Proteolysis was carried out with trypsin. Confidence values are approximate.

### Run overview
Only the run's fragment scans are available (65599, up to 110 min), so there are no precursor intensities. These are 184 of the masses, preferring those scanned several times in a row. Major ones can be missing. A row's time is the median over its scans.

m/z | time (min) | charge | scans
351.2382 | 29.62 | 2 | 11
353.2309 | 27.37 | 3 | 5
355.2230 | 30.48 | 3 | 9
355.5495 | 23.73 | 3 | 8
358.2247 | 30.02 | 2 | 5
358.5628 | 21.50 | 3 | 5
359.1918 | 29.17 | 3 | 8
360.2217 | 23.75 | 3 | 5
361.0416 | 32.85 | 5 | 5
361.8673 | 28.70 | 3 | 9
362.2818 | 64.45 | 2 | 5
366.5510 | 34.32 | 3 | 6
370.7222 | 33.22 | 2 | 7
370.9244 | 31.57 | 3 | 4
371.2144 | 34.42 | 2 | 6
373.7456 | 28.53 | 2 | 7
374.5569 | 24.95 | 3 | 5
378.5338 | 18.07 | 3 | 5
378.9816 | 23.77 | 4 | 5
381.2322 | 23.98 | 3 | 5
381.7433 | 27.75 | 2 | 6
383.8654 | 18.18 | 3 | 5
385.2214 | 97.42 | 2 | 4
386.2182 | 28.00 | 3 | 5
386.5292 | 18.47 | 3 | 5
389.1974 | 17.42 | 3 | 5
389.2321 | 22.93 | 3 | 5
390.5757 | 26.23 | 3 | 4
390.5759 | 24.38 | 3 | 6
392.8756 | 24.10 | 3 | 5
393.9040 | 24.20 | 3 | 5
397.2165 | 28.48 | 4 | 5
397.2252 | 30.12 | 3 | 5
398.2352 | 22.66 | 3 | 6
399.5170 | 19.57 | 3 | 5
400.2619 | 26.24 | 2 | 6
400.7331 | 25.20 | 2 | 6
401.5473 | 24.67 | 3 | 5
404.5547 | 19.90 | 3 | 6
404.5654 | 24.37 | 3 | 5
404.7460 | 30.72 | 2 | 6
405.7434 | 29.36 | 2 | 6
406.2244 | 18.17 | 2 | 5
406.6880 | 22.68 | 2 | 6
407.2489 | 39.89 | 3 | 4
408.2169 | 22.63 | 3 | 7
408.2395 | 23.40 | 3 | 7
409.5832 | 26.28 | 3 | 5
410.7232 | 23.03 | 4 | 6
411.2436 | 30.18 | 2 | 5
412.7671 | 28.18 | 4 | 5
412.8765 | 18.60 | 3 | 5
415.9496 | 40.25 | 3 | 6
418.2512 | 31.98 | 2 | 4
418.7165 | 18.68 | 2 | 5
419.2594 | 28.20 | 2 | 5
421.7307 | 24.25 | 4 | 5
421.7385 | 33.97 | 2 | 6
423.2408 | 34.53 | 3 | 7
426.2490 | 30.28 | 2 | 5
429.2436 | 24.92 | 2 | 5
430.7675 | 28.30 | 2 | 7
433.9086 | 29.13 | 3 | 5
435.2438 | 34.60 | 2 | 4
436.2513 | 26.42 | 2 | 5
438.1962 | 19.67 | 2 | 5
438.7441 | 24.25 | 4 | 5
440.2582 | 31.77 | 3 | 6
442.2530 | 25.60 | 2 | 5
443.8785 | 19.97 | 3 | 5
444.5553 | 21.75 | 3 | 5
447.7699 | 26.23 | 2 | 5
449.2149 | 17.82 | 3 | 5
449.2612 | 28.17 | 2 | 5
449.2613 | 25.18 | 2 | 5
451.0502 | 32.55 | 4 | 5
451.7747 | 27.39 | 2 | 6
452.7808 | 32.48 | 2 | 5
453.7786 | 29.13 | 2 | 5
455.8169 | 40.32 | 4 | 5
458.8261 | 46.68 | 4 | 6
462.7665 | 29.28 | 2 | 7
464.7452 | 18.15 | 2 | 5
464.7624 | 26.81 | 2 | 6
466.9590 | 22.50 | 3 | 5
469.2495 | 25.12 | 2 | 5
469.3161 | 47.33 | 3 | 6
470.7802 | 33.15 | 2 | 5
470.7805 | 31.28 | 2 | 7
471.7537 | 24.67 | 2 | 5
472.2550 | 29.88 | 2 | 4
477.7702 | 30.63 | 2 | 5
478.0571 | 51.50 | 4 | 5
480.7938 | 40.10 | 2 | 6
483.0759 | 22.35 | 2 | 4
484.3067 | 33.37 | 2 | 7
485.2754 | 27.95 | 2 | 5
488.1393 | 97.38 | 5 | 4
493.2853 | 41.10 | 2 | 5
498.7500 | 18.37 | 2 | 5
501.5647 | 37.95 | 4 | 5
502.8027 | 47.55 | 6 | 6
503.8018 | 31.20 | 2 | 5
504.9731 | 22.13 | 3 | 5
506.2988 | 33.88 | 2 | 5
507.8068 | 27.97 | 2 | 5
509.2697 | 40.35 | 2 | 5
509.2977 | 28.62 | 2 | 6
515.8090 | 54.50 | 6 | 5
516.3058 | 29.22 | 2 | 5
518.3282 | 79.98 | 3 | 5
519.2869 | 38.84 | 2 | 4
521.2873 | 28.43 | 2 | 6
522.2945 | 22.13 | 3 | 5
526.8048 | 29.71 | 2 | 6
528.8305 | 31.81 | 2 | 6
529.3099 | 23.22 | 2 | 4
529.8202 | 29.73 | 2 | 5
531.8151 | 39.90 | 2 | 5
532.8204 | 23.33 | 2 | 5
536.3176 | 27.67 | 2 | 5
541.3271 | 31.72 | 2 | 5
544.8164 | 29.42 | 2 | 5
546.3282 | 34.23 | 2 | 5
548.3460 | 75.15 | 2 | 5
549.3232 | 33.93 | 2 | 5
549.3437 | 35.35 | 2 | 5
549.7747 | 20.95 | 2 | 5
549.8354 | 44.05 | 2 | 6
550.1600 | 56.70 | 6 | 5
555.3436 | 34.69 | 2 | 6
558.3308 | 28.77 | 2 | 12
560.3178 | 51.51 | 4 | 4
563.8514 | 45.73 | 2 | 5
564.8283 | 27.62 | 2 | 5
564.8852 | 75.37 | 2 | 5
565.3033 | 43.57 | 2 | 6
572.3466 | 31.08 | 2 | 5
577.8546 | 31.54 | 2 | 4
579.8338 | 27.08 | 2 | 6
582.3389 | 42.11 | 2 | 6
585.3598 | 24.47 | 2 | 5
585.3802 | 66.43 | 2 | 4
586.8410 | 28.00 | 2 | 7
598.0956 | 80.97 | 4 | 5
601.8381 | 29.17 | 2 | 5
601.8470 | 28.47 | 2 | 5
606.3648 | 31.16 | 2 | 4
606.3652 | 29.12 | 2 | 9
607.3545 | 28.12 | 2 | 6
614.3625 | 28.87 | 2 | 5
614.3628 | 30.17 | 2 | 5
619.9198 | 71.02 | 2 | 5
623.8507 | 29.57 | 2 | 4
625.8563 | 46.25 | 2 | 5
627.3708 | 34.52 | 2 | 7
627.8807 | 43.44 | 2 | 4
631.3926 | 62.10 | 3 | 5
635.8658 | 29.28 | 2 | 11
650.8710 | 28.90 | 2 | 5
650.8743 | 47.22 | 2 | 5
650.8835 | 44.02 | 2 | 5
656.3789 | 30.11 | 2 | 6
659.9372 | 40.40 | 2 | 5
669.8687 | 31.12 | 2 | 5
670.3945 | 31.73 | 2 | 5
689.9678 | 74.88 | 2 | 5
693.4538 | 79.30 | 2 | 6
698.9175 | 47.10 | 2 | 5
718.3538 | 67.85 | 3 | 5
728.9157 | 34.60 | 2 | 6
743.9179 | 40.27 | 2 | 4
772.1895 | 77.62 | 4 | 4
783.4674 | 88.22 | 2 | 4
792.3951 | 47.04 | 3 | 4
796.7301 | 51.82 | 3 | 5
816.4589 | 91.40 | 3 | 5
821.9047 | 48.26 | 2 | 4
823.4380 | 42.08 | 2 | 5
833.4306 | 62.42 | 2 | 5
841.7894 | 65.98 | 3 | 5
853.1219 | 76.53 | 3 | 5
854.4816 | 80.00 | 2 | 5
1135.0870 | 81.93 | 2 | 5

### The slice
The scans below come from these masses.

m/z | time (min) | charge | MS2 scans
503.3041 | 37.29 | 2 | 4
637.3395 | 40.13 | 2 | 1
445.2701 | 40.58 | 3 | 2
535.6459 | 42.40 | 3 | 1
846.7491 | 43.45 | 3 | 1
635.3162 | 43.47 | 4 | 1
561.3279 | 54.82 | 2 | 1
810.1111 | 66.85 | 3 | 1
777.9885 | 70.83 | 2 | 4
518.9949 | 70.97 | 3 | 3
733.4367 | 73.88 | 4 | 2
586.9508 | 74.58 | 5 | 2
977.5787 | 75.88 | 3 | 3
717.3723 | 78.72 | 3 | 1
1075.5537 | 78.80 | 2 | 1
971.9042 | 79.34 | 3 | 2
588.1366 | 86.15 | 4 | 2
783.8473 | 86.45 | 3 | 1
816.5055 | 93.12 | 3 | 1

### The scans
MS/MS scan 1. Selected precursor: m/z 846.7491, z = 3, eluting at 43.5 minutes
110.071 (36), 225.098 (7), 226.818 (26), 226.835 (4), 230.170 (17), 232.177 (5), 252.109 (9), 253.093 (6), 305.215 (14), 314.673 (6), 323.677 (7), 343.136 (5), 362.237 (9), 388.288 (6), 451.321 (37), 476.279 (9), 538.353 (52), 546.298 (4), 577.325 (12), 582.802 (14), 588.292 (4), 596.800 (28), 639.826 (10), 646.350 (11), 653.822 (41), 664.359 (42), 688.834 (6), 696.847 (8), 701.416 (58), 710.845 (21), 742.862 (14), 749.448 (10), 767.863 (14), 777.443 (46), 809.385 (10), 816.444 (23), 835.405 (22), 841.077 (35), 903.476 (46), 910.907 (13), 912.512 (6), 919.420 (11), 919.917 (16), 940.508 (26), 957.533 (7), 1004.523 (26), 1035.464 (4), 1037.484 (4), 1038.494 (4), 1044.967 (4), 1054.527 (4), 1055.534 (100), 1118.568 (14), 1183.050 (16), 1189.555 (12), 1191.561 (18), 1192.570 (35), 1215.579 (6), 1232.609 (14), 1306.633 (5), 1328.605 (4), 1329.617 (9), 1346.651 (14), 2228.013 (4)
First choice: (+304.21)-GNTSLYDHNNNTSDYSK(+304.21) [99%]
Matched peaks: 110.071 is immonium H; 225.098 is internal DH-CO; 252.109 is internal HN; 253.093 is internal DH; 305.215 is tag ion; 343.136 is internal NNN; 362.237 is b1; 451.321 is y1; 476.279 is b2; 538.353 is y2; 577.325 is b3; 588.292 is b8-NH3 2+; 596.800 is b8 2+; 646.350 is b4-H2O; 653.822 is b9 2+; 664.359 is b4; 701.416 is y3; 710.845 is b10 2+; 749.448 is a5; 767.863 is b11 2+; 777.443 is b5; 809.385 is b12-H2O 2+; 816.444 is y4; 841.077 is precursor-NH3 3+; 903.476 is y5; 910.907 is b14-NH3 2+; 912.512 is a6; 919.420 is b14 2+; 919.917 is b14 2+ isotope; 940.508 is b6; 1004.523 is y6; 1035.464 is b16-H2O 2+; 1055.534 is b7; 1118.568 is y7; 1215.579 is y8-NH3; 1232.609 is y8; 1306.633 is b9; 1329.617 is y9-NH3; 1346.651 is y9

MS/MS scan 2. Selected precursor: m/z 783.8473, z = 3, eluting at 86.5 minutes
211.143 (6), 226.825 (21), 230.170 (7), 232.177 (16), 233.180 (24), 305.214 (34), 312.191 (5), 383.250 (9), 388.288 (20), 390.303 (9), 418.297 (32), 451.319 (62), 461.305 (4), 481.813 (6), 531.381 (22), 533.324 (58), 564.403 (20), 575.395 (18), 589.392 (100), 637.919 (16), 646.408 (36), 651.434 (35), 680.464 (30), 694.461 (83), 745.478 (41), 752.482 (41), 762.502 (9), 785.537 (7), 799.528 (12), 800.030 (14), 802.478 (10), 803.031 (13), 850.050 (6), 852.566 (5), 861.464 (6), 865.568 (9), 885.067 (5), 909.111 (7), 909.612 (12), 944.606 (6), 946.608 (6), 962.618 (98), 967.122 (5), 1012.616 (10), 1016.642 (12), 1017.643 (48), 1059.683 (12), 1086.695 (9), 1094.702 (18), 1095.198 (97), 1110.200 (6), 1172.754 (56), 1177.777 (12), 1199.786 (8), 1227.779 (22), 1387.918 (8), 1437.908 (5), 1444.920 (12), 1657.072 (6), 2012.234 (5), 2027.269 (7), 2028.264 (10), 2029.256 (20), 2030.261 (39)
First choice: (+304.21)-LDLVK(+304.21)PLPLTSLK(+304.21) [99%]
Matched peaks: 211.143 is internal PL; 305.214 is tag ion; 312.191 is internal PLT; 390.303 is a1; 418.297 is b1; 451.319 is y1; 481.813 is y6 2+; 533.324 is b2; 564.403 is y2; 589.392 is b5 2+; 637.919 is b6 2+; 646.408 is b3; 651.434 is y3; 694.461 is b7 2+; 745.478 is b4; 752.482 is y4; 799.528 is b9 2+; 800.030 is b9 2+ isotope; 803.031 is y9 2+; 850.050 is b10 2+; 852.566 is y10 2+; 865.568 is y5; 909.111 is y11 2+; 909.612 is y11 2+ isotope; 944.606 is y6-H2O; 962.618 is y6; 1172.754 is y8; 1177.777 is b5; 1387.918 is b7

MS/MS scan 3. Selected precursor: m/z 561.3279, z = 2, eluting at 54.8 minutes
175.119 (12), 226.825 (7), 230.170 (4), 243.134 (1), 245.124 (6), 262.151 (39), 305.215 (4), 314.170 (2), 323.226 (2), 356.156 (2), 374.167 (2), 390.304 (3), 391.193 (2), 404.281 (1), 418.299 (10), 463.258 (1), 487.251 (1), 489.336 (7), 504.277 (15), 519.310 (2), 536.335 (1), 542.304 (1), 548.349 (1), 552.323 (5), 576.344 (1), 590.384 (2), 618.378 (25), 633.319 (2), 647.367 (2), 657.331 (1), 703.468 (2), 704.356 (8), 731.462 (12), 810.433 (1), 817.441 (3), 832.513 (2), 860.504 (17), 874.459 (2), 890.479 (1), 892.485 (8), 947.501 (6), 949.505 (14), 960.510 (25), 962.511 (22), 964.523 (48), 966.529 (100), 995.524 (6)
First choice: (+304.21)-LAELESR [99%]
Matched peaks: 175.119 is y1; 245.124 is y2-NH3; 262.151 is y2; 305.215 is tag ion; 314.170 is internal AEL; 374.167 is y3-NH3; 390.304 is a1; 391.193 is y3; 418.299 is b1; 487.251 is y4-NH3; 489.336 is b2; 504.277 is y4; 552.323 is precursor-H2O 2+; 590.384 is a3; 618.378 is b3; 633.319 is y5; 703.468 is a4; 704.356 is y6; 731.462 is b4; 832.513 is a5; 860.504 is b5

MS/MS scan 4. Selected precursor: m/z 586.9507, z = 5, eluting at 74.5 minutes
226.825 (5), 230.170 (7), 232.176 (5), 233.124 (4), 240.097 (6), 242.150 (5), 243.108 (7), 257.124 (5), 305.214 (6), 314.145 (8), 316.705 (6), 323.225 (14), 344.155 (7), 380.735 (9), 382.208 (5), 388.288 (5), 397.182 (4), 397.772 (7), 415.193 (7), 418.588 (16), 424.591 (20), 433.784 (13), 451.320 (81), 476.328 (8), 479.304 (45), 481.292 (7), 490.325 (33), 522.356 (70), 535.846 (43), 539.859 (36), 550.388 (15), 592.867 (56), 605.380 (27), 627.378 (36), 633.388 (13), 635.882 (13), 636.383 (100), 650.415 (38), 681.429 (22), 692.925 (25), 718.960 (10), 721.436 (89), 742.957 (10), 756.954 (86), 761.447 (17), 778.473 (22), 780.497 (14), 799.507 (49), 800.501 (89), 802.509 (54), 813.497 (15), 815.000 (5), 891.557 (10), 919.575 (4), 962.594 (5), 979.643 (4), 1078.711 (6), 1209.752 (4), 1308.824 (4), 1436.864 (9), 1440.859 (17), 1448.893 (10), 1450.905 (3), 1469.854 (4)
First choice: (+304.21)-K(+304.21)GYINSLGALTGGQALQQAK(+304.21) [99%]
Matched peaks: 242.150 is internal LQ; 243.108 is internal GGQ; 257.124 is internal QQ; 305.214 is tag ion; 314.145 is internal GGQA; 344.155 is internal TGGQ; 397.772 is b2 2+; 451.320 is y1; 479.304 is b3 2+; 522.356 is y2; 535.846 is b4 2+; 592.867 is b5 2+; 627.378 is b6-H2O 2+; 633.388 is y3-NH3; 636.383 is b6 2+; 650.415 is y3; 692.925 is b7 2+; 721.436 is b8 2+; 756.954 is b9 2+; 761.447 is y4-NH3; 778.473 is y4; 813.497 is b10 2+; 891.557 is y5; 962.594 is y6

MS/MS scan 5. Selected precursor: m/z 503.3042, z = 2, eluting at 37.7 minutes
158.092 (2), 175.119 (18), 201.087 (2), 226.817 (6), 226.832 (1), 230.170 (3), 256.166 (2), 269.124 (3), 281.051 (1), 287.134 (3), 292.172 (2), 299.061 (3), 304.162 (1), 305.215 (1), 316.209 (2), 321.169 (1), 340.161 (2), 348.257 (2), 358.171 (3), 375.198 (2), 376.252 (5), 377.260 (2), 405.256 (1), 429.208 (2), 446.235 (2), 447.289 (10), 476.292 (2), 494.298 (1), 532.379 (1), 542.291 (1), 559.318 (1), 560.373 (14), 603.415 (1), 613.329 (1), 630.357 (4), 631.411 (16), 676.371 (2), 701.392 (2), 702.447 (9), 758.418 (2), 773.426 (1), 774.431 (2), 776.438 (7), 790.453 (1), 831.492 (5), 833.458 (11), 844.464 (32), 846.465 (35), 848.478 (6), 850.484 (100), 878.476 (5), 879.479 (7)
First choice: (+304.21)-AALAAER [99%]
Matched peaks: 158.092 is y1-NH3; 175.119 is y1; 256.166 is internal ALA; 287.134 is y2-NH3; 304.162 is y2; 305.215 is tag ion; 348.257 is a1; 358.171 is y3-NH3; 375.198 is y3; 376.252 is b1; 429.208 is y4-NH3; 446.235 is y4; 447.289 is b2; 494.298 is precursor-H2O 2+; 532.379 is a3; 542.291 is y5-NH3; 559.318 is y5; 560.373 is b3; 603.415 is a4; 613.329 is y6-NH3; 630.357 is y6; 631.411 is b4; 702.447 is b5; 831.492 is b6

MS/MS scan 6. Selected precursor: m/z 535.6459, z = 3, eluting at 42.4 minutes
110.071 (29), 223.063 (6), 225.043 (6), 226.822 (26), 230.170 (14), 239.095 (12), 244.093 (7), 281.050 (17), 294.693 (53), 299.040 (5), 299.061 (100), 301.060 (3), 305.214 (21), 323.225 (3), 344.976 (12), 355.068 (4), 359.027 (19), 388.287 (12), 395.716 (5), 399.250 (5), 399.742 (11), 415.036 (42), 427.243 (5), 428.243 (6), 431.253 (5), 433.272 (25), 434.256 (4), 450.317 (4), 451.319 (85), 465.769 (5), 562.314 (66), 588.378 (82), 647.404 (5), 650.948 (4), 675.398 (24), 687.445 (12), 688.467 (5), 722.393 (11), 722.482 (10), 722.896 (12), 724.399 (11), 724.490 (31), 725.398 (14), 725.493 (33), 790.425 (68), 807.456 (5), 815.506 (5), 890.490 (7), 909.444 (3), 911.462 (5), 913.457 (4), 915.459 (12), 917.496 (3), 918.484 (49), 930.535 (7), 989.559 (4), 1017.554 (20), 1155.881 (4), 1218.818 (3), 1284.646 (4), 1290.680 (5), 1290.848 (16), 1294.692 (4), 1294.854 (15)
First choice: (+304.21)-QEIDQVHK(+304.21) [99%]
Matched peaks: 110.071 is immonium H; 244.093 is internal DQ; 294.693 is y2 2+; 305.214 is tag ion; 399.742 is y4-NH3 2+; 433.272 is b1; 451.319 is y1; 465.769 is y5 2+; 562.314 is b2; 588.378 is y2; 647.404 is a3; 675.398 is b3; 687.445 is y3; 790.425 is b4; 815.506 is y4; 890.490 is a5; 918.484 is b5; 930.535 is y5; 989.559 is a6; 1017.554 is b6

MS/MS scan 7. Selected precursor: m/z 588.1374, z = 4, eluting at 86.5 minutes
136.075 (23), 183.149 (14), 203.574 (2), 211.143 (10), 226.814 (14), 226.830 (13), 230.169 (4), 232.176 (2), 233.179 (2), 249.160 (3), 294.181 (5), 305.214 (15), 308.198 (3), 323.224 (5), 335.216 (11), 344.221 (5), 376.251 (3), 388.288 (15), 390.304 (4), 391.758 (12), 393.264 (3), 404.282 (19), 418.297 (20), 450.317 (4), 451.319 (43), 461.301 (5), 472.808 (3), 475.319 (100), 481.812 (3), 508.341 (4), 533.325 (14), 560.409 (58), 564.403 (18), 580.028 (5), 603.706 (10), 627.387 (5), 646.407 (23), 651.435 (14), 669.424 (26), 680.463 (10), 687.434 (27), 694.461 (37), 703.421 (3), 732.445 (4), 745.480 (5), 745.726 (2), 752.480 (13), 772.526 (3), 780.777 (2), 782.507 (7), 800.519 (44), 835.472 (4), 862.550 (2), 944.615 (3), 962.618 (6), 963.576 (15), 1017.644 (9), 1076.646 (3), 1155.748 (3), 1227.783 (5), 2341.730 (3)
Same neutral mass as scan 2, in a different charge state and at about the same time. Recurring here: scan 2's b4, b7 2+, y1, y2, y3, y4, y6 and y6 2+.
First choice: (+304.21)-LDLVK(+304.21)PLPLTSLK(+304.21) [99%]
Matched peaks: 305.214 is tag ion; 308.198 is internal PLP; 390.304 is a1; 418.297 is b1; 451.319 is y1; 472.808 is y6-H2O 2+; 481.812 is y6 2+; 533.325 is b2; 564.403 is y2; 646.407 is b3; 651.435 is y3; 694.461 is b7 2+; 745.480 is b4; 752.480 is y4; 944.615 is y6-H2O; 962.618 is y6

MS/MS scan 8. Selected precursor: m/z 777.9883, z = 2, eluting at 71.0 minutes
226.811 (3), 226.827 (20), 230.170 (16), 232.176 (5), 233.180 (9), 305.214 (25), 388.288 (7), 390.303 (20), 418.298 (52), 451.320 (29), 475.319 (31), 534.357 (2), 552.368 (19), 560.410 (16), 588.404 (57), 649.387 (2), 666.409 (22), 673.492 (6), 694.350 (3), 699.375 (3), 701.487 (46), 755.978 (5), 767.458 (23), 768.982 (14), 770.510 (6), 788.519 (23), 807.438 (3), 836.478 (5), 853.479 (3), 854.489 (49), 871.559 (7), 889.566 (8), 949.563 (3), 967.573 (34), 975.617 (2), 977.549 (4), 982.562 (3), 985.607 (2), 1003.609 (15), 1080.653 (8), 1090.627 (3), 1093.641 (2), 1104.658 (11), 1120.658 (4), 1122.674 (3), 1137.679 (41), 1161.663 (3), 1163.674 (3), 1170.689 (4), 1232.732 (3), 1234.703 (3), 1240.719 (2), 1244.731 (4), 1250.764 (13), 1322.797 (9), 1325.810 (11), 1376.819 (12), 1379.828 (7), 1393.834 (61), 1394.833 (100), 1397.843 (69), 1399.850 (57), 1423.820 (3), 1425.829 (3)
First choice: (+304.21)-LGLLSTNTK(+304.21) [99%]
Matched peaks: 305.214 is tag ion; 390.303 is a1; 418.298 is b1; 451.320 is y1; 475.319 is b2; 534.357 is y2-H2O; 552.368 is y2; 560.410 is a3; 588.404 is b3; 649.387 is y3-NH3; 666.409 is y3; 673.492 is a4; 701.487 is b4; 767.458 is y4; 768.982 is precursor-H2O 2+; 770.510 is b5-H2O; 788.519 is b5; 836.478 is y5-H2O; 854.489 is y5; 871.559 is b6-H2O; 889.566 is b6; 949.563 is y6-H2O; 967.573 is y6; 975.617 is a7; 985.607 is b7-H2O; 1003.609 is b7; 1080.653 is y7; 1104.658 is b8; 1120.658 is y8-NH3; 1137.679 is y8

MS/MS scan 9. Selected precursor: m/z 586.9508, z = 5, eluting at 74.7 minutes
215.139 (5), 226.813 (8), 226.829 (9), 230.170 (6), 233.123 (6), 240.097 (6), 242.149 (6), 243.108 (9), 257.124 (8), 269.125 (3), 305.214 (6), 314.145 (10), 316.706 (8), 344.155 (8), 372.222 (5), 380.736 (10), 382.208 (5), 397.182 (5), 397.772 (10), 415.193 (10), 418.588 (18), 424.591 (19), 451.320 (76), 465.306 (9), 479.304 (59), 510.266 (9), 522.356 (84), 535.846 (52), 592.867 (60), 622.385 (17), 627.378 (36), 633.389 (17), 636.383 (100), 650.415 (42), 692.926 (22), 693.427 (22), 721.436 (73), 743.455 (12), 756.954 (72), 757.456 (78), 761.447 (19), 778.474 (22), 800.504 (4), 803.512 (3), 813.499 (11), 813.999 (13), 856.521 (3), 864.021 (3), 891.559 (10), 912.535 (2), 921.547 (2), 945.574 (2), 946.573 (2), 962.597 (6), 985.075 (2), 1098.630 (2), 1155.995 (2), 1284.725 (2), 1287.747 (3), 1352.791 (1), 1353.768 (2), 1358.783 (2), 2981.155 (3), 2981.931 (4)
The same precursor as scan 4 and at about the same time. Recurring here: that scan's b9 2+, b10 2+, y1, y2, y3, y4, y5 and y6.
First choice: (+304.21)-K(+304.21)GYINSLGALTGGQALQQAK(+304.21) [99%]
Matched peaks: 215.139 is internal LT; 242.149 is internal LQ; 243.108 is internal GGQ; 257.124 is internal QQ; 305.214 is tag ion; 314.145 is internal GGQA; 344.155 is internal TGGQ; 397.772 is b2 2+; 451.320 is y1; 479.304 is b3 2+; 522.356 is y2; 535.846 is b4 2+; 592.867 is b5 2+; 627.378 is b6-H2O 2+; 633.389 is y3-NH3; 636.383 is b6 2+; 650.415 is y3; 692.926 is b7 2+; 693.427 is b7 2+ isotope; 721.436 is b8 2+; 756.954 is b9 2+; 757.456 is b9 2+ isotope; 761.447 is y4-NH3; 778.474 is y4; 813.499 is b10 2+; 813.999 is b10 2+ isotope; 864.021 is b11 2+; 891.559 is y5; 912.535 is b13-NH3 2+; 945.574 is y6-NH3; 946.573 is y6-NH3 isotope; 962.597 is y6; 985.075 is b14 2+

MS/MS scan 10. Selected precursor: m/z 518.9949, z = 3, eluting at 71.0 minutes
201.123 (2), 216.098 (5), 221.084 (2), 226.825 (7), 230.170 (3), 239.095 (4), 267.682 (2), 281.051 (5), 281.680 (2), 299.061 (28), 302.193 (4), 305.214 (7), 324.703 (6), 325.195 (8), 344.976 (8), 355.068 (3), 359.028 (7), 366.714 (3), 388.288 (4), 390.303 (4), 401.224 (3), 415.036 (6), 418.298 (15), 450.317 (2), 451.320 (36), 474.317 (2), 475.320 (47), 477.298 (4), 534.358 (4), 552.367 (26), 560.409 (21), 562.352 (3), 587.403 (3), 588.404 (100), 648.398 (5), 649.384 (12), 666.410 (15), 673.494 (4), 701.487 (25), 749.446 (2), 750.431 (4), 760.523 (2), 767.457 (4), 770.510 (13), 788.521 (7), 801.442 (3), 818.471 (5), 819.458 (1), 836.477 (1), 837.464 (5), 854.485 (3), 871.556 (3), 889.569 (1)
The same neutral mass as scan 8, in a different charge state and at about the same time. Shared peaks include scan 8's b4, b5, b6, y1, y2, y3, y4 and y5.
First choice: (+304.21)-LGLLSTNTK(+304.21) [99%]
Matched peaks: 201.123 is internal LS; 216.098 is internal TN; 267.682 is y2-H2O 2+; 305.214 is tag ion; 324.703 is y3-H2O 2+; 325.195 is y3-NH3 2+; 390.303 is a1; 418.298 is b1; 451.320 is y1; 475.320 is b2; 534.358 is y2-H2O; 552.367 is y2; 560.409 is a3; 588.404 is b3; 648.398 is y3-H2O; 649.384 is y3-NH3; 666.410 is y3; 673.494 is a4; 701.487 is b4; 749.446 is y4-H2O; 750.431 is y4-NH3; 760.523 is a5; 767.457 is y4; 770.510 is b5-H2O; 788.521 is b5; 836.477 is y5-H2O; 837.464 is y5-NH3; 854.485 is y5; 871.556 is b6-H2O; 889.569 is b6

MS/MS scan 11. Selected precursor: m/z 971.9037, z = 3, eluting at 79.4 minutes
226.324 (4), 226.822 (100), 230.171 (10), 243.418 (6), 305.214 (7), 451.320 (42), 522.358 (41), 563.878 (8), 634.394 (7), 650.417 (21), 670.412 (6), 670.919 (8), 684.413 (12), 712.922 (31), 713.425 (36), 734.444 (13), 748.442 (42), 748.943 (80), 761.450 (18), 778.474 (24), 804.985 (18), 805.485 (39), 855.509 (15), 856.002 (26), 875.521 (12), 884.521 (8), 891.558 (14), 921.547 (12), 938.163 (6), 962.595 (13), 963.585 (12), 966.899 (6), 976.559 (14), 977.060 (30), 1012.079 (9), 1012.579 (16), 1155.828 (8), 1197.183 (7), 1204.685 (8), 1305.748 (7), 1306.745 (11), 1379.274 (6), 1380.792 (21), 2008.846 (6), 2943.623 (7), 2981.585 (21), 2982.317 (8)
Against scan 4, the neutral mass is about 17.03 Da lighter. Recurring here: scan 4's y1, y2, y3, y4, y5 and y6. Shifted by that mass, divided by the ion's charge: that scan's b7 2+ to 684.413, b8 2+ to 712.922, b9 2+ to 748.442, b10 2+ to 804.985.
First choice: (+304.21)-K(+304.21)GYIN(-17.03)SLGALTGGQALQQAK(+304.21) [70%]
Matched peaks: 305.214 is tag ion; 451.320 is y1; 522.358 is y2; 650.417 is y3; 684.413 is b7 2+; 712.922 is b8 2+; 713.425 is b8 2+ isotope; 748.442 is b9 2+; 761.450 is y4-NH3; 778.474 is y4; 804.985 is b10 2+; 855.509 is b11 2+; 856.002 is b11 2+ isotope; 891.558 is y5; 962.595 is y6; 976.559 is b14 2+; 977.060 is b14 2+ isotope; 1012.079 is b15 2+; 1012.579 is b15 2+ isotope; 1305.748 is y10; 1306.745 is y10 isotope

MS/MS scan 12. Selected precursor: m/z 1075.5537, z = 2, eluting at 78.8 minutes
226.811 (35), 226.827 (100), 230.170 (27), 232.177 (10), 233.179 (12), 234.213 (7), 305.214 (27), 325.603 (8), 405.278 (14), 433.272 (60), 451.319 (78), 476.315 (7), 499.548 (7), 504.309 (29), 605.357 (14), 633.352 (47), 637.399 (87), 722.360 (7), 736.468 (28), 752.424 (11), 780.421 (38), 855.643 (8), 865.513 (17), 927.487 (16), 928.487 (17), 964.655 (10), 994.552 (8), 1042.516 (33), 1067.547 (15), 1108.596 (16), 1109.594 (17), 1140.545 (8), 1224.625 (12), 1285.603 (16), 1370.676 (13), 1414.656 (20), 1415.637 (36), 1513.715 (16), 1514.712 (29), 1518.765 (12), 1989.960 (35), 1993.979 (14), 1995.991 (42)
First choice: (+304.21)-QAEFFDNEEVWK(+304.21) [99%]
Matched peaks: 305.214 is tag ion; 405.278 is a1; 433.272 is b1; 451.319 is y1; 476.315 is a2; 504.309 is b2; 605.357 is a3; 633.352 is b3; 637.399 is y2; 736.468 is y3; 752.424 is a4; 780.421 is b4; 865.513 is y4; 927.487 is b5; 928.487 is b5 isotope; 994.552 is y5; 1042.516 is b6; 1108.596 is y6; 1109.594 is y6 isotope; 1285.603 is b8; 1414.656 is b9; 1513.715 is b10; 1514.712 is b10 isotope

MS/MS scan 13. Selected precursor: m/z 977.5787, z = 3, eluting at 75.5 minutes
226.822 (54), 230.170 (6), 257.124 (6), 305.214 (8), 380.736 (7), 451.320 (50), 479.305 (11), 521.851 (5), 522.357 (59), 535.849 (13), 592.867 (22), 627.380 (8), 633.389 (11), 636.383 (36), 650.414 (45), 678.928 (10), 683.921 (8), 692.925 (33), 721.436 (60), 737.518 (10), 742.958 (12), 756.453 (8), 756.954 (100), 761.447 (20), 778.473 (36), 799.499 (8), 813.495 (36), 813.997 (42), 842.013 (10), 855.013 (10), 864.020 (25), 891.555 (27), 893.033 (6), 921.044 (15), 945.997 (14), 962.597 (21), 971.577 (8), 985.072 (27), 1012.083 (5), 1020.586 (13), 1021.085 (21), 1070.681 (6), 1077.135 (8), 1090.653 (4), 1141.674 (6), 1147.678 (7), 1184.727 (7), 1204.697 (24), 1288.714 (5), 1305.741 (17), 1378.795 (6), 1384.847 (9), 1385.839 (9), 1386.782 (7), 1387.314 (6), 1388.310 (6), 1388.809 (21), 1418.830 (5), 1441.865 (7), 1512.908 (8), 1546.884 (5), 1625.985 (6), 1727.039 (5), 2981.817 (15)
Same neutral mass as scan 4, in a different charge state. The peaks in common include that scan's b9 2+, b10 2+, y1, y2, y3, y4, y5 and y6.
First choice: (+304.21)-K(+304.21)GYINSLGALTGGQALQQAK(+304.21) [99%]
Matched peaks: 257.124 is internal QQ; 305.214 is tag ion; 451.320 is y1; 479.305 is b3 2+; 522.357 is y2; 535.849 is b4 2+; 592.867 is b5 2+; 627.380 is b6-H2O 2+; 633.389 is y3-NH3; 636.383 is b6 2+; 650.414 is y3; 683.921 is b7-H2O 2+; 692.925 is b7 2+; 721.436 is b8 2+; 737.518 is b1; 756.954 is b9 2+; 761.447 is y4-NH3; 778.473 is y4; 813.495 is b10 2+; 813.997 is b10 2+ isotope; 855.013 is b11-H2O 2+; 864.020 is b11 2+; 891.555 is y5; 921.044 is b13 2+; 962.597 is y6; 971.577 is precursor-H2O 3+; 985.072 is b14 2+; 1012.083 is b15-NH3 2+; 1020.586 is b15 2+; 1021.085 is b15 2+ isotope; 1070.681 is b4; 1077.135 is b16 2+; 1090.653 is y7; 1147.678 is y8; 1184.727 is b5; 1204.697 is y9; 1288.714 is y10-NH3; 1305.741 is y10; 1384.847 is b7; 1385.839 is b7 isotope; 1418.830 is y11; 1441.865 is b8; 1512.908 is b9; 1546.884 is y13; 1625.985 is b10; 1727.039 is b11

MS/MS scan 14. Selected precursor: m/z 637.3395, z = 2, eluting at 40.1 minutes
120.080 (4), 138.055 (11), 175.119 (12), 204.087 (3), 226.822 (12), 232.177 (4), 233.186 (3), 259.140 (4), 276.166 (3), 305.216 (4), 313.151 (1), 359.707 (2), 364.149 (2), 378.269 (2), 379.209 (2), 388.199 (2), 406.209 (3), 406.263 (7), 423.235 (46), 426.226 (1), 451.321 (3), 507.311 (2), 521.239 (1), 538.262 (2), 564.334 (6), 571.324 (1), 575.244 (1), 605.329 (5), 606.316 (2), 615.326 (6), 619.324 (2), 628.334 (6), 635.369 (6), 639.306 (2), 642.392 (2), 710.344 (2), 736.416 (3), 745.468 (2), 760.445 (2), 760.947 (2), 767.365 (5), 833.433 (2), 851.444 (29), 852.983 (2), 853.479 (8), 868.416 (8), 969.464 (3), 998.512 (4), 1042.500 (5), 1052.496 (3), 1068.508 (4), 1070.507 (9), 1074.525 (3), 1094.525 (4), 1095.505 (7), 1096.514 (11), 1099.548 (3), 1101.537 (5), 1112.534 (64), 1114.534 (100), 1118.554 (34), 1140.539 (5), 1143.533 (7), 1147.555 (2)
First choice: (+304.21)-TTGATDFTR [99%]
Matched peaks: 120.080 is immonium F; 175.119 is y1; 259.140 is y2-NH3; 276.166 is y2; 305.216 is tag ion; 364.149 is internal TDF; 378.269 is a1; 406.209 is y3-NH3; 406.263 is b1; 423.235 is y3; 507.311 is b2; 521.239 is y4-NH3; 538.262 is y4; 564.334 is b3; 628.334 is precursor-H2O 2+; 635.369 is b4; 639.306 is y5; 710.344 is y6; 736.416 is b5; 767.365 is y7; 833.433 is b6-H2O; 851.444 is b6; 868.416 is y8; 998.512 is b7; 1099.548 is b8

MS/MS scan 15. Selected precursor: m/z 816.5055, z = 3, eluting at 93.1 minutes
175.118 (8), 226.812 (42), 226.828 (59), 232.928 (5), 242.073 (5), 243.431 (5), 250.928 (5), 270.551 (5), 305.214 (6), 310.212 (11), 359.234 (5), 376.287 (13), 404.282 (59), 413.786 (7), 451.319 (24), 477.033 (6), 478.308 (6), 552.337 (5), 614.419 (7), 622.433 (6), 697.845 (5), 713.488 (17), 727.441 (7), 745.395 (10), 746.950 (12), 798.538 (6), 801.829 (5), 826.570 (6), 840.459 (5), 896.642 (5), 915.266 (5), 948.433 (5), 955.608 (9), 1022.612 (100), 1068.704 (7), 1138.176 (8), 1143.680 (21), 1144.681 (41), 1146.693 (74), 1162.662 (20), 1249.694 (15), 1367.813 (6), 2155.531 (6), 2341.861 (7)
First choice: (+304.21)-VPLVLELLSPAQRPLQITR [90%]
Matched peaks: 175.118 is y1; 305.214 is tag ion; 310.212 is internal PLV; 376.287 is a1; 404.282 is b1; 552.337 is internal PLVLE; 614.419 is b3; 713.488 is b4; 727.441 is y6; 746.950 is y13 2+; 826.570 is b5; 955.608 is b6; 1022.612 is y18 2+; 1068.704 is b7; 1162.662 is y10-NH3; 1249.694 is y11-NH3

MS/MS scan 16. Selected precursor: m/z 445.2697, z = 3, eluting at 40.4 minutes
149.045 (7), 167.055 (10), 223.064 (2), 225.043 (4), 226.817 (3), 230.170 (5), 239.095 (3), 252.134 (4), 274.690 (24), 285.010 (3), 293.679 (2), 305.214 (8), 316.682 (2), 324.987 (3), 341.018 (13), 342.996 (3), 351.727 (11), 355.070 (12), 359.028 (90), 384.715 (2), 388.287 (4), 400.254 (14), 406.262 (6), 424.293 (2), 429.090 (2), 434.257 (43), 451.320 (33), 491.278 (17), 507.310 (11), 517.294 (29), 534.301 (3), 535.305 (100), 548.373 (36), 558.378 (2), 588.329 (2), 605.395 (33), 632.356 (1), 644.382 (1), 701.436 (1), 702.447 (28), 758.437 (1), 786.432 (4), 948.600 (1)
First choice: (+304.21)-ETPPGPK(+304.21) [99%]
Matched peaks: 252.134 is internal PPG; 274.690 is y2 2+; 305.214 is tag ion; 351.727 is y4 2+; 400.254 is y5 2+; 406.262 is a1; 434.257 is b1; 451.320 is y1; 507.310 is a2; 517.294 is b2-H2O; 535.305 is b2; 548.373 is y2; 605.395 is y3; 632.356 is b3; 702.447 is y4; 758.437 is a5; 786.432 is b5

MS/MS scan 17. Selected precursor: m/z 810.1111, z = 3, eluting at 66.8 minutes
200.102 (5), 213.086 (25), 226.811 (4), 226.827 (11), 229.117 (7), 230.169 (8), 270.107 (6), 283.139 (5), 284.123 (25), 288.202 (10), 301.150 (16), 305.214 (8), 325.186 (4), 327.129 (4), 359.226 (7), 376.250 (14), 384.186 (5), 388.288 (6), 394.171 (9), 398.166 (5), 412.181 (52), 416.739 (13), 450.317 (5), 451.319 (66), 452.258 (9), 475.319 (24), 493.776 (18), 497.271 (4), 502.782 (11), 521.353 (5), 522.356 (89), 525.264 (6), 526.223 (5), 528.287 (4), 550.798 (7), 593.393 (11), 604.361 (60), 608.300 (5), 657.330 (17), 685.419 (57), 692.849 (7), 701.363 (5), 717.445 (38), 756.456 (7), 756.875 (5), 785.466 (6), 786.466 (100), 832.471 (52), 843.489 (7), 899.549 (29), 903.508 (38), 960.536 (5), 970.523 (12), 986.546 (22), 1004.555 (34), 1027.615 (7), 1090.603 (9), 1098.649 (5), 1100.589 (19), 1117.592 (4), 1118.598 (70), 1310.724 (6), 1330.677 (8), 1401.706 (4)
First choice: (+304.21)-AVEIDATNPDAQITYAK(+304.21) [99%]
Matched peaks: 200.102 is internal AQ; 213.086 is internal PD; 229.117 is internal VE; 284.123 is internal PDA; 305.214 is tag ion; 327.129 is internal NPD; 376.250 is b1; 384.186 is internal ATNP; 398.166 is internal NPDA; 412.181 is internal PDAQ; 451.319 is y1; 475.319 is b2; 522.356 is y2; 525.264 is internal PDAQI; 604.361 is b3; 685.419 is y3; 717.445 is b4; 786.466 is y4; 832.471 is b5; 899.549 is y5; 903.508 is b6; 986.546 is b7-H2O; 1004.555 is b7; 1027.615 is y6; 1090.603 is a8; 1098.649 is y7; 1100.589 is b8-H2O; 1118.598 is b8; 1310.724 is y9; 1330.677 is b10; 1401.706 is b11

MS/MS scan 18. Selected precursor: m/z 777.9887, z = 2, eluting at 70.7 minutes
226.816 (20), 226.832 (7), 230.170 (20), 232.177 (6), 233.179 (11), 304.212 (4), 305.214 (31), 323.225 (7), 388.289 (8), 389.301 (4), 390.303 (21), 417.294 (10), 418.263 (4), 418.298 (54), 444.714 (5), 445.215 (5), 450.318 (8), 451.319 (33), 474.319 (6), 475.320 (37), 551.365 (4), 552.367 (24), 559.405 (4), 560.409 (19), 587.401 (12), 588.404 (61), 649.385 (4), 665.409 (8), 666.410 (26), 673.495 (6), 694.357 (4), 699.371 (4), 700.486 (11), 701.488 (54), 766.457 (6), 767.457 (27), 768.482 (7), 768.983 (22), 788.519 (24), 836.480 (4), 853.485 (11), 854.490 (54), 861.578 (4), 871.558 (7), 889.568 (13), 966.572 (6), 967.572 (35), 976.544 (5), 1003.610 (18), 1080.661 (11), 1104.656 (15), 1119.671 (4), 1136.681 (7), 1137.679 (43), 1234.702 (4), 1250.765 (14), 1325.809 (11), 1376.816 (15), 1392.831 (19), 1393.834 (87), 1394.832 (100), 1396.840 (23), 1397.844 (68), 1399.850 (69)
Same neutral mass as scan 10, at another charge and at about the same time. Shared peaks include scan 10's b4, b5, b6, y1, y2, y3, y4 and y5.
First choice: (+304.21)-LGLLSTNTK(+304.21) [99%]
Matched peaks: 305.214 is tag ion; 390.303 is a1; 418.298 is b1; 451.319 is y1; 475.320 is b2; 552.367 is y2; 560.409 is a3; 588.404 is b3; 649.385 is y3-NH3; 666.410 is y3; 673.495 is a4; 701.488 is b4; 767.457 is y4; 768.983 is precursor-H2O 2+; 788.519 is b5; 836.480 is y5-H2O; 854.490 is y5; 861.578 is a6; 871.558 is b6-H2O; 889.568 is b6; 967.572 is y6; 1003.610 is b7; 1080.661 is y7; 1104.656 is b8; 1119.671 is y8-H2O; 1137.679 is y8

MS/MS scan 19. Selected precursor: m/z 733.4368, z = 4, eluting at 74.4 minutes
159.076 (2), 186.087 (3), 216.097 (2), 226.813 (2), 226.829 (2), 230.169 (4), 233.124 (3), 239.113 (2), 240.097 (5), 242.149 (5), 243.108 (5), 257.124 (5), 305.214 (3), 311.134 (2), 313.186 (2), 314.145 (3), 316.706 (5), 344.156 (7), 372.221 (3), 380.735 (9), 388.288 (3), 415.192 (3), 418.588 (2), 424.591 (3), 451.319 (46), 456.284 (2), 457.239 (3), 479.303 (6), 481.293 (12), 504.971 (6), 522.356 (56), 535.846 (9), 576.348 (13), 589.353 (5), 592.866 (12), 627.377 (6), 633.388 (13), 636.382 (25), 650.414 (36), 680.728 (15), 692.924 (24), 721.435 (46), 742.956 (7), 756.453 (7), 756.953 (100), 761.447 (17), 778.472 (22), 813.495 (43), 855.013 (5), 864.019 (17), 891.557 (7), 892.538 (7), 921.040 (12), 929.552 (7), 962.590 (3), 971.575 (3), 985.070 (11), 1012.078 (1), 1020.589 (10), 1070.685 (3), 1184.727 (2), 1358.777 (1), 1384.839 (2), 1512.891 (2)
Same neutral mass as scan 9, in a different charge state and at about the same time. Shared peaks include that scan's b11 2+, b14 2+, y1, y2, y3, y4, y5 and y6.
First choice: (+304.21)-K(+304.21)GYINSLGALTGGQALQQAK(+304.21) [99%]
Matched peaks: 159.076 is internal TG; 186.087 is internal GQ; 216.097 is internal TGG; 242.149 is internal LQ; 243.108 is internal GGQ; 257.124 is internal QQ; 305.214 is tag ion; 313.186 is internal QAL; 314.145 is internal GGQA; 344.156 is internal TGGQ; 451.319 is y1; 479.303 is b3 2+; 522.356 is y2; 535.846 is b4 2+; 592.866 is b5 2+; 627.377 is b6-H2O 2+; 633.388 is y3-NH3; 636.382 is b6 2+; 650.414 is y3; 692.924 is b7 2+; 721.435 is b8 2+; 756.953 is b9 2+; 761.447 is y4-NH3; 778.472 is y4; 813.495 is b10 2+; 855.013 is b11-H2O 2+; 864.019 is b11 2+; 891.557 is y5; 892.538 is b12 2+; 921.040 is b13 2+; 962.590 is y6; 985.070 is b14 2+; 1012.078 is b15-NH3 2+; 1020.589 is b15 2+; 1070.685 is b4; 1184.727 is b5; 1384.839 is b7; 1512.891 is b9

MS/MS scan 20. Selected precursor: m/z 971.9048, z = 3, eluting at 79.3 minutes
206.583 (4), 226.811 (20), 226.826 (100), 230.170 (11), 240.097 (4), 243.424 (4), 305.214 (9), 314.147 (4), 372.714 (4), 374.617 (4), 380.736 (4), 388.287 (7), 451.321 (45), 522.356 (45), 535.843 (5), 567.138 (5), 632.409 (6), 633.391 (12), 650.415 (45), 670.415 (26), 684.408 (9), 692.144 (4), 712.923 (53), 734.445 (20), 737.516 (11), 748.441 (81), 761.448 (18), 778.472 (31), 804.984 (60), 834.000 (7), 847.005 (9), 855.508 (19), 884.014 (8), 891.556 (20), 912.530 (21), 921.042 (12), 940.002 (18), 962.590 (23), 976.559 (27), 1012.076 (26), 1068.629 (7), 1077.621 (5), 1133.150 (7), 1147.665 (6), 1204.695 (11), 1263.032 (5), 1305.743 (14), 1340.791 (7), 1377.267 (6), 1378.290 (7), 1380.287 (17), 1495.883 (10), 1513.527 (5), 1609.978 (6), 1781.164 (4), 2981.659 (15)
Compared with scan 13, the neutral mass is about 17.02 Da lighter. Recurring here: scan 13's y2, y3, y4, y5, y6, y8, y9 and y10. Moved by the same mass, divided by the ion's charge: that scan's b7 2+ to 684.408, b8 2+ to 712.923, b9 to 1495.883, b9 2+ to 748.441, b10 2+ to 804.984.
First choice: (+304.21)-K(+304.21)GYIN(-17.03)SLGALTGGQALQQAK(+304.21) [70%]
Matched peaks: 305.214 is tag ion; 314.147 is internal GGQA; 451.321 is y1; 522.356 is y2; 535.843 is b4 2+; 632.409 is y3-H2O; 633.391 is y3-NH3; 650.415 is y3; 684.408 is b7 2+; 712.923 is b8 2+; 737.516 is b1; 748.441 is b9 2+; 761.448 is y4-NH3; 778.472 is y4; 804.984 is b10 2+; 855.508 is b11 2+; 884.014 is b12 2+; 891.556 is y5; 912.530 is b13 2+; 962.590 is y6; 976.559 is b14 2+; 1012.076 is b15 2+; 1147.665 is y8; 1204.695 is y9; 1305.743 is y10; 1495.883 is b9

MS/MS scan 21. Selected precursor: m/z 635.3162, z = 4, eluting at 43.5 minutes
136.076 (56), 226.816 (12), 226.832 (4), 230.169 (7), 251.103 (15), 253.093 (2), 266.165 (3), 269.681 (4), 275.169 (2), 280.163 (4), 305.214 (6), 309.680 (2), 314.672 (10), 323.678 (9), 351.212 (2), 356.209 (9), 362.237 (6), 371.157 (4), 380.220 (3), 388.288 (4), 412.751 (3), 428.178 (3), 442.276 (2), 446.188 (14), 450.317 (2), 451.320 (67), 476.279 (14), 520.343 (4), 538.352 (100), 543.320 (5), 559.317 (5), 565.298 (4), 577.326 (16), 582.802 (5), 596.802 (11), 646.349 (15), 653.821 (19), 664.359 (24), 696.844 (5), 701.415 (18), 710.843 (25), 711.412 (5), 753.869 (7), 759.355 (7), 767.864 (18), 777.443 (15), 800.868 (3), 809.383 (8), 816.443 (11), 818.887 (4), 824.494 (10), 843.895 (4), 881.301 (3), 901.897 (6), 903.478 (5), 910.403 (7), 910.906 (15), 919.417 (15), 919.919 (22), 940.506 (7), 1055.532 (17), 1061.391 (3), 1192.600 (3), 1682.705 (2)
Same neutral mass as scan 1, in a different charge state and at about the same time. The peaks in common include scan 1's b10 2+, b11 2+, b14 2+, y1, y2, y3, y4 and y5.
First choice: (+304.21)-GNTSLYDHNNNTSDYSK(+304.21) [99%]
Matched peaks: 136.076 is immonium Y; 251.103 is internal YS; 253.093 is internal DH; 269.681 is y2 2+; 305.214 is tag ion; 351.212 is y3 2+; 362.237 is b1; 451.320 is y1; 476.279 is b2; 520.343 is y2-H2O; 538.352 is y2; 559.317 is b3-H2O; 577.326 is b3; 596.802 is b8 2+; 646.349 is b4-H2O; 653.821 is b9 2+; 664.359 is b4; 701.415 is y3; 710.843 is b10 2+; 759.355 is b11-NH3 2+; 767.864 is b11 2+; 777.443 is b5; 809.383 is b12-H2O 2+; 816.443 is y4; 903.478 is y5; 910.906 is b14-NH3 2+; 919.417 is b14 2+; 919.919 is b14 2+ isotope; 940.506 is b6; 1055.532 is b7; 1192.600 is b8

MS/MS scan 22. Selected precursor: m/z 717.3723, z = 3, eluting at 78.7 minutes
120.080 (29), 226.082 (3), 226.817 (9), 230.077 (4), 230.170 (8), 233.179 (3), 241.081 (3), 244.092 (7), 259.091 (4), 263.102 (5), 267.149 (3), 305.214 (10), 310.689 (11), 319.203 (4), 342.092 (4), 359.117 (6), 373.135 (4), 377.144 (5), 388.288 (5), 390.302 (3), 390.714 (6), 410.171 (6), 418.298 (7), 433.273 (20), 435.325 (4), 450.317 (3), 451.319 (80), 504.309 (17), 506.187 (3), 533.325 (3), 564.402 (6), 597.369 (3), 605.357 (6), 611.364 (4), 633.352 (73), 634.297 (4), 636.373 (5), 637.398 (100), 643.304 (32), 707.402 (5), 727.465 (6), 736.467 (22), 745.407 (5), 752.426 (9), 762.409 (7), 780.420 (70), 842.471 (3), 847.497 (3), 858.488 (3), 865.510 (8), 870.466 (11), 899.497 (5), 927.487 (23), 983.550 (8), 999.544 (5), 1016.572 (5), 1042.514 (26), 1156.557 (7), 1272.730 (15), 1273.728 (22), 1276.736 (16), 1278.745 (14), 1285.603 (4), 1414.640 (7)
Same neutral mass as scan 12, at another charge and at about the same time. Shared peaks include that scan's b5, b6, b8, b9, y1, y2, y3 and y4.
First choice: (+304.21)-QAEFFDNEEVWK(+304.21) [99%]
Matched peaks: 120.080 is immonium F; 226.082 is internal NE-H2O; 230.077 is internal DN; 241.081 is internal EE-H2O; 244.092 is internal NE; 259.091 is internal EE; 263.102 is internal FD; 305.214 is tag ion; 310.689 is y2-NH3 2+; 319.203 is y2 2+; 359.117 is internal DNE; 373.135 is internal NEE; 377.144 is internal FDN; 410.171 is internal FFD; 433.273 is b1; 451.319 is y1; 504.309 is b2; 506.187 is internal FDNE; 605.357 is a3; 633.352 is b3; 637.398 is y2; 736.467 is y3; 752.426 is a4; 762.409 is b4-H2O; 780.420 is b4; 847.497 is y4-H2O; 865.510 is y4; 899.497 is a5; 927.487 is b5; 1042.514 is b6; 1156.557 is b7; 1285.603 is b8; 1414.640 is b9

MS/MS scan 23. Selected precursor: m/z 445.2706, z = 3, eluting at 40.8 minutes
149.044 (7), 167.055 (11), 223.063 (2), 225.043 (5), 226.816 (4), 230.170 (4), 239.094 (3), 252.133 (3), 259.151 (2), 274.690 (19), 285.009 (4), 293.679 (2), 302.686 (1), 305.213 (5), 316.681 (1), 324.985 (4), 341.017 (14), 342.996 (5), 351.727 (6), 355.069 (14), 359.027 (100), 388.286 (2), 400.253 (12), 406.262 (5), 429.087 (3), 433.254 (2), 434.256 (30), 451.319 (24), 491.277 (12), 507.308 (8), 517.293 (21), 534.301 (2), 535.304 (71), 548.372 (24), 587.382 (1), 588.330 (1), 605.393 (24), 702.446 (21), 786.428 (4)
Same precursor as scan 16 and at about the same time. Shared peaks include that scan's b5, y1, y2, y2 2+, y3, y4, y4 2+ and y5 2+.
First choice: (+304.21)-ETPPGPK(+304.21) [99%]
Matched peaks: 252.133 is internal PPG; 274.690 is y2 2+; 305.213 is tag ion; 351.727 is y4 2+; 400.253 is y5 2+; 406.262 is a1; 434.256 is b1; 451.319 is y1; 507.308 is a2; 517.293 is b2-H2O; 535.304 is b2; 548.372 is y2; 587.382 is y3-H2O; 605.393 is y3; 702.446 is y4; 786.428 is b5

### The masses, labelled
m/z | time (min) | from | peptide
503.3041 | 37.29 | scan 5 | (+304.21)-AALAAER
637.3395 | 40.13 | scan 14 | (+304.21)-TTGATDFTR
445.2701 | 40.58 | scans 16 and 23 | (+304.21)-ETPPGPK(+304.21)
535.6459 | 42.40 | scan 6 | (+304.21)-QEIDQVHK(+304.21)
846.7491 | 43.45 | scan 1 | (+304.21)-GNTSLYDHNNNTSDYSK(+304.21)
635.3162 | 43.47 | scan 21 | (+304.21)-GNTSLYDHNNNTSDYSK(+304.21)
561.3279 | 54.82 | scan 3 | (+304.21)-LAELESR
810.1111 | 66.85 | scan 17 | (+304.21)-AVEIDATNPDAQITYAK(+304.21)
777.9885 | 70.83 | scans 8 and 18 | (+304.21)-LGLLSTNTK(+304.21)
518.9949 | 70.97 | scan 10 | (+304.21)-LGLLSTNTK(+304.21)
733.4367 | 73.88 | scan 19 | (+304.21)-K(+304.21)GYINSLGALTGGQALQQAK(+304.21)
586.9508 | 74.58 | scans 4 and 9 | (+304.21)-K(+304.21)GYINSLGALTGGQALQQAK(+304.21)
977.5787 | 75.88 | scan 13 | (+304.21)-K(+304.21)GYINSLGALTGGQALQQAK(+304.21)
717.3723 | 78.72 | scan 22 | (+304.21)-QAEFFDNEEVWK(+304.21)
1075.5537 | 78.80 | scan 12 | (+304.21)-QAEFFDNEEVWK(+304.21)
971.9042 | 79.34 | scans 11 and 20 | (+304.21)-K(+304.21)GYIN(-17.03)SLGALTGGQALQQAK(+304.21) (uncertain)
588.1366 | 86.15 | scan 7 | (+304.21)-LDLVK(+304.21)PLPLTSLK(+304.21)
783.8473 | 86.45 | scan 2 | (+304.21)-LDLVK(+304.21)PLPLTSLK(+304.21)
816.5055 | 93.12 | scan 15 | (+304.21)-VPLVLELLSPAQRPLQITR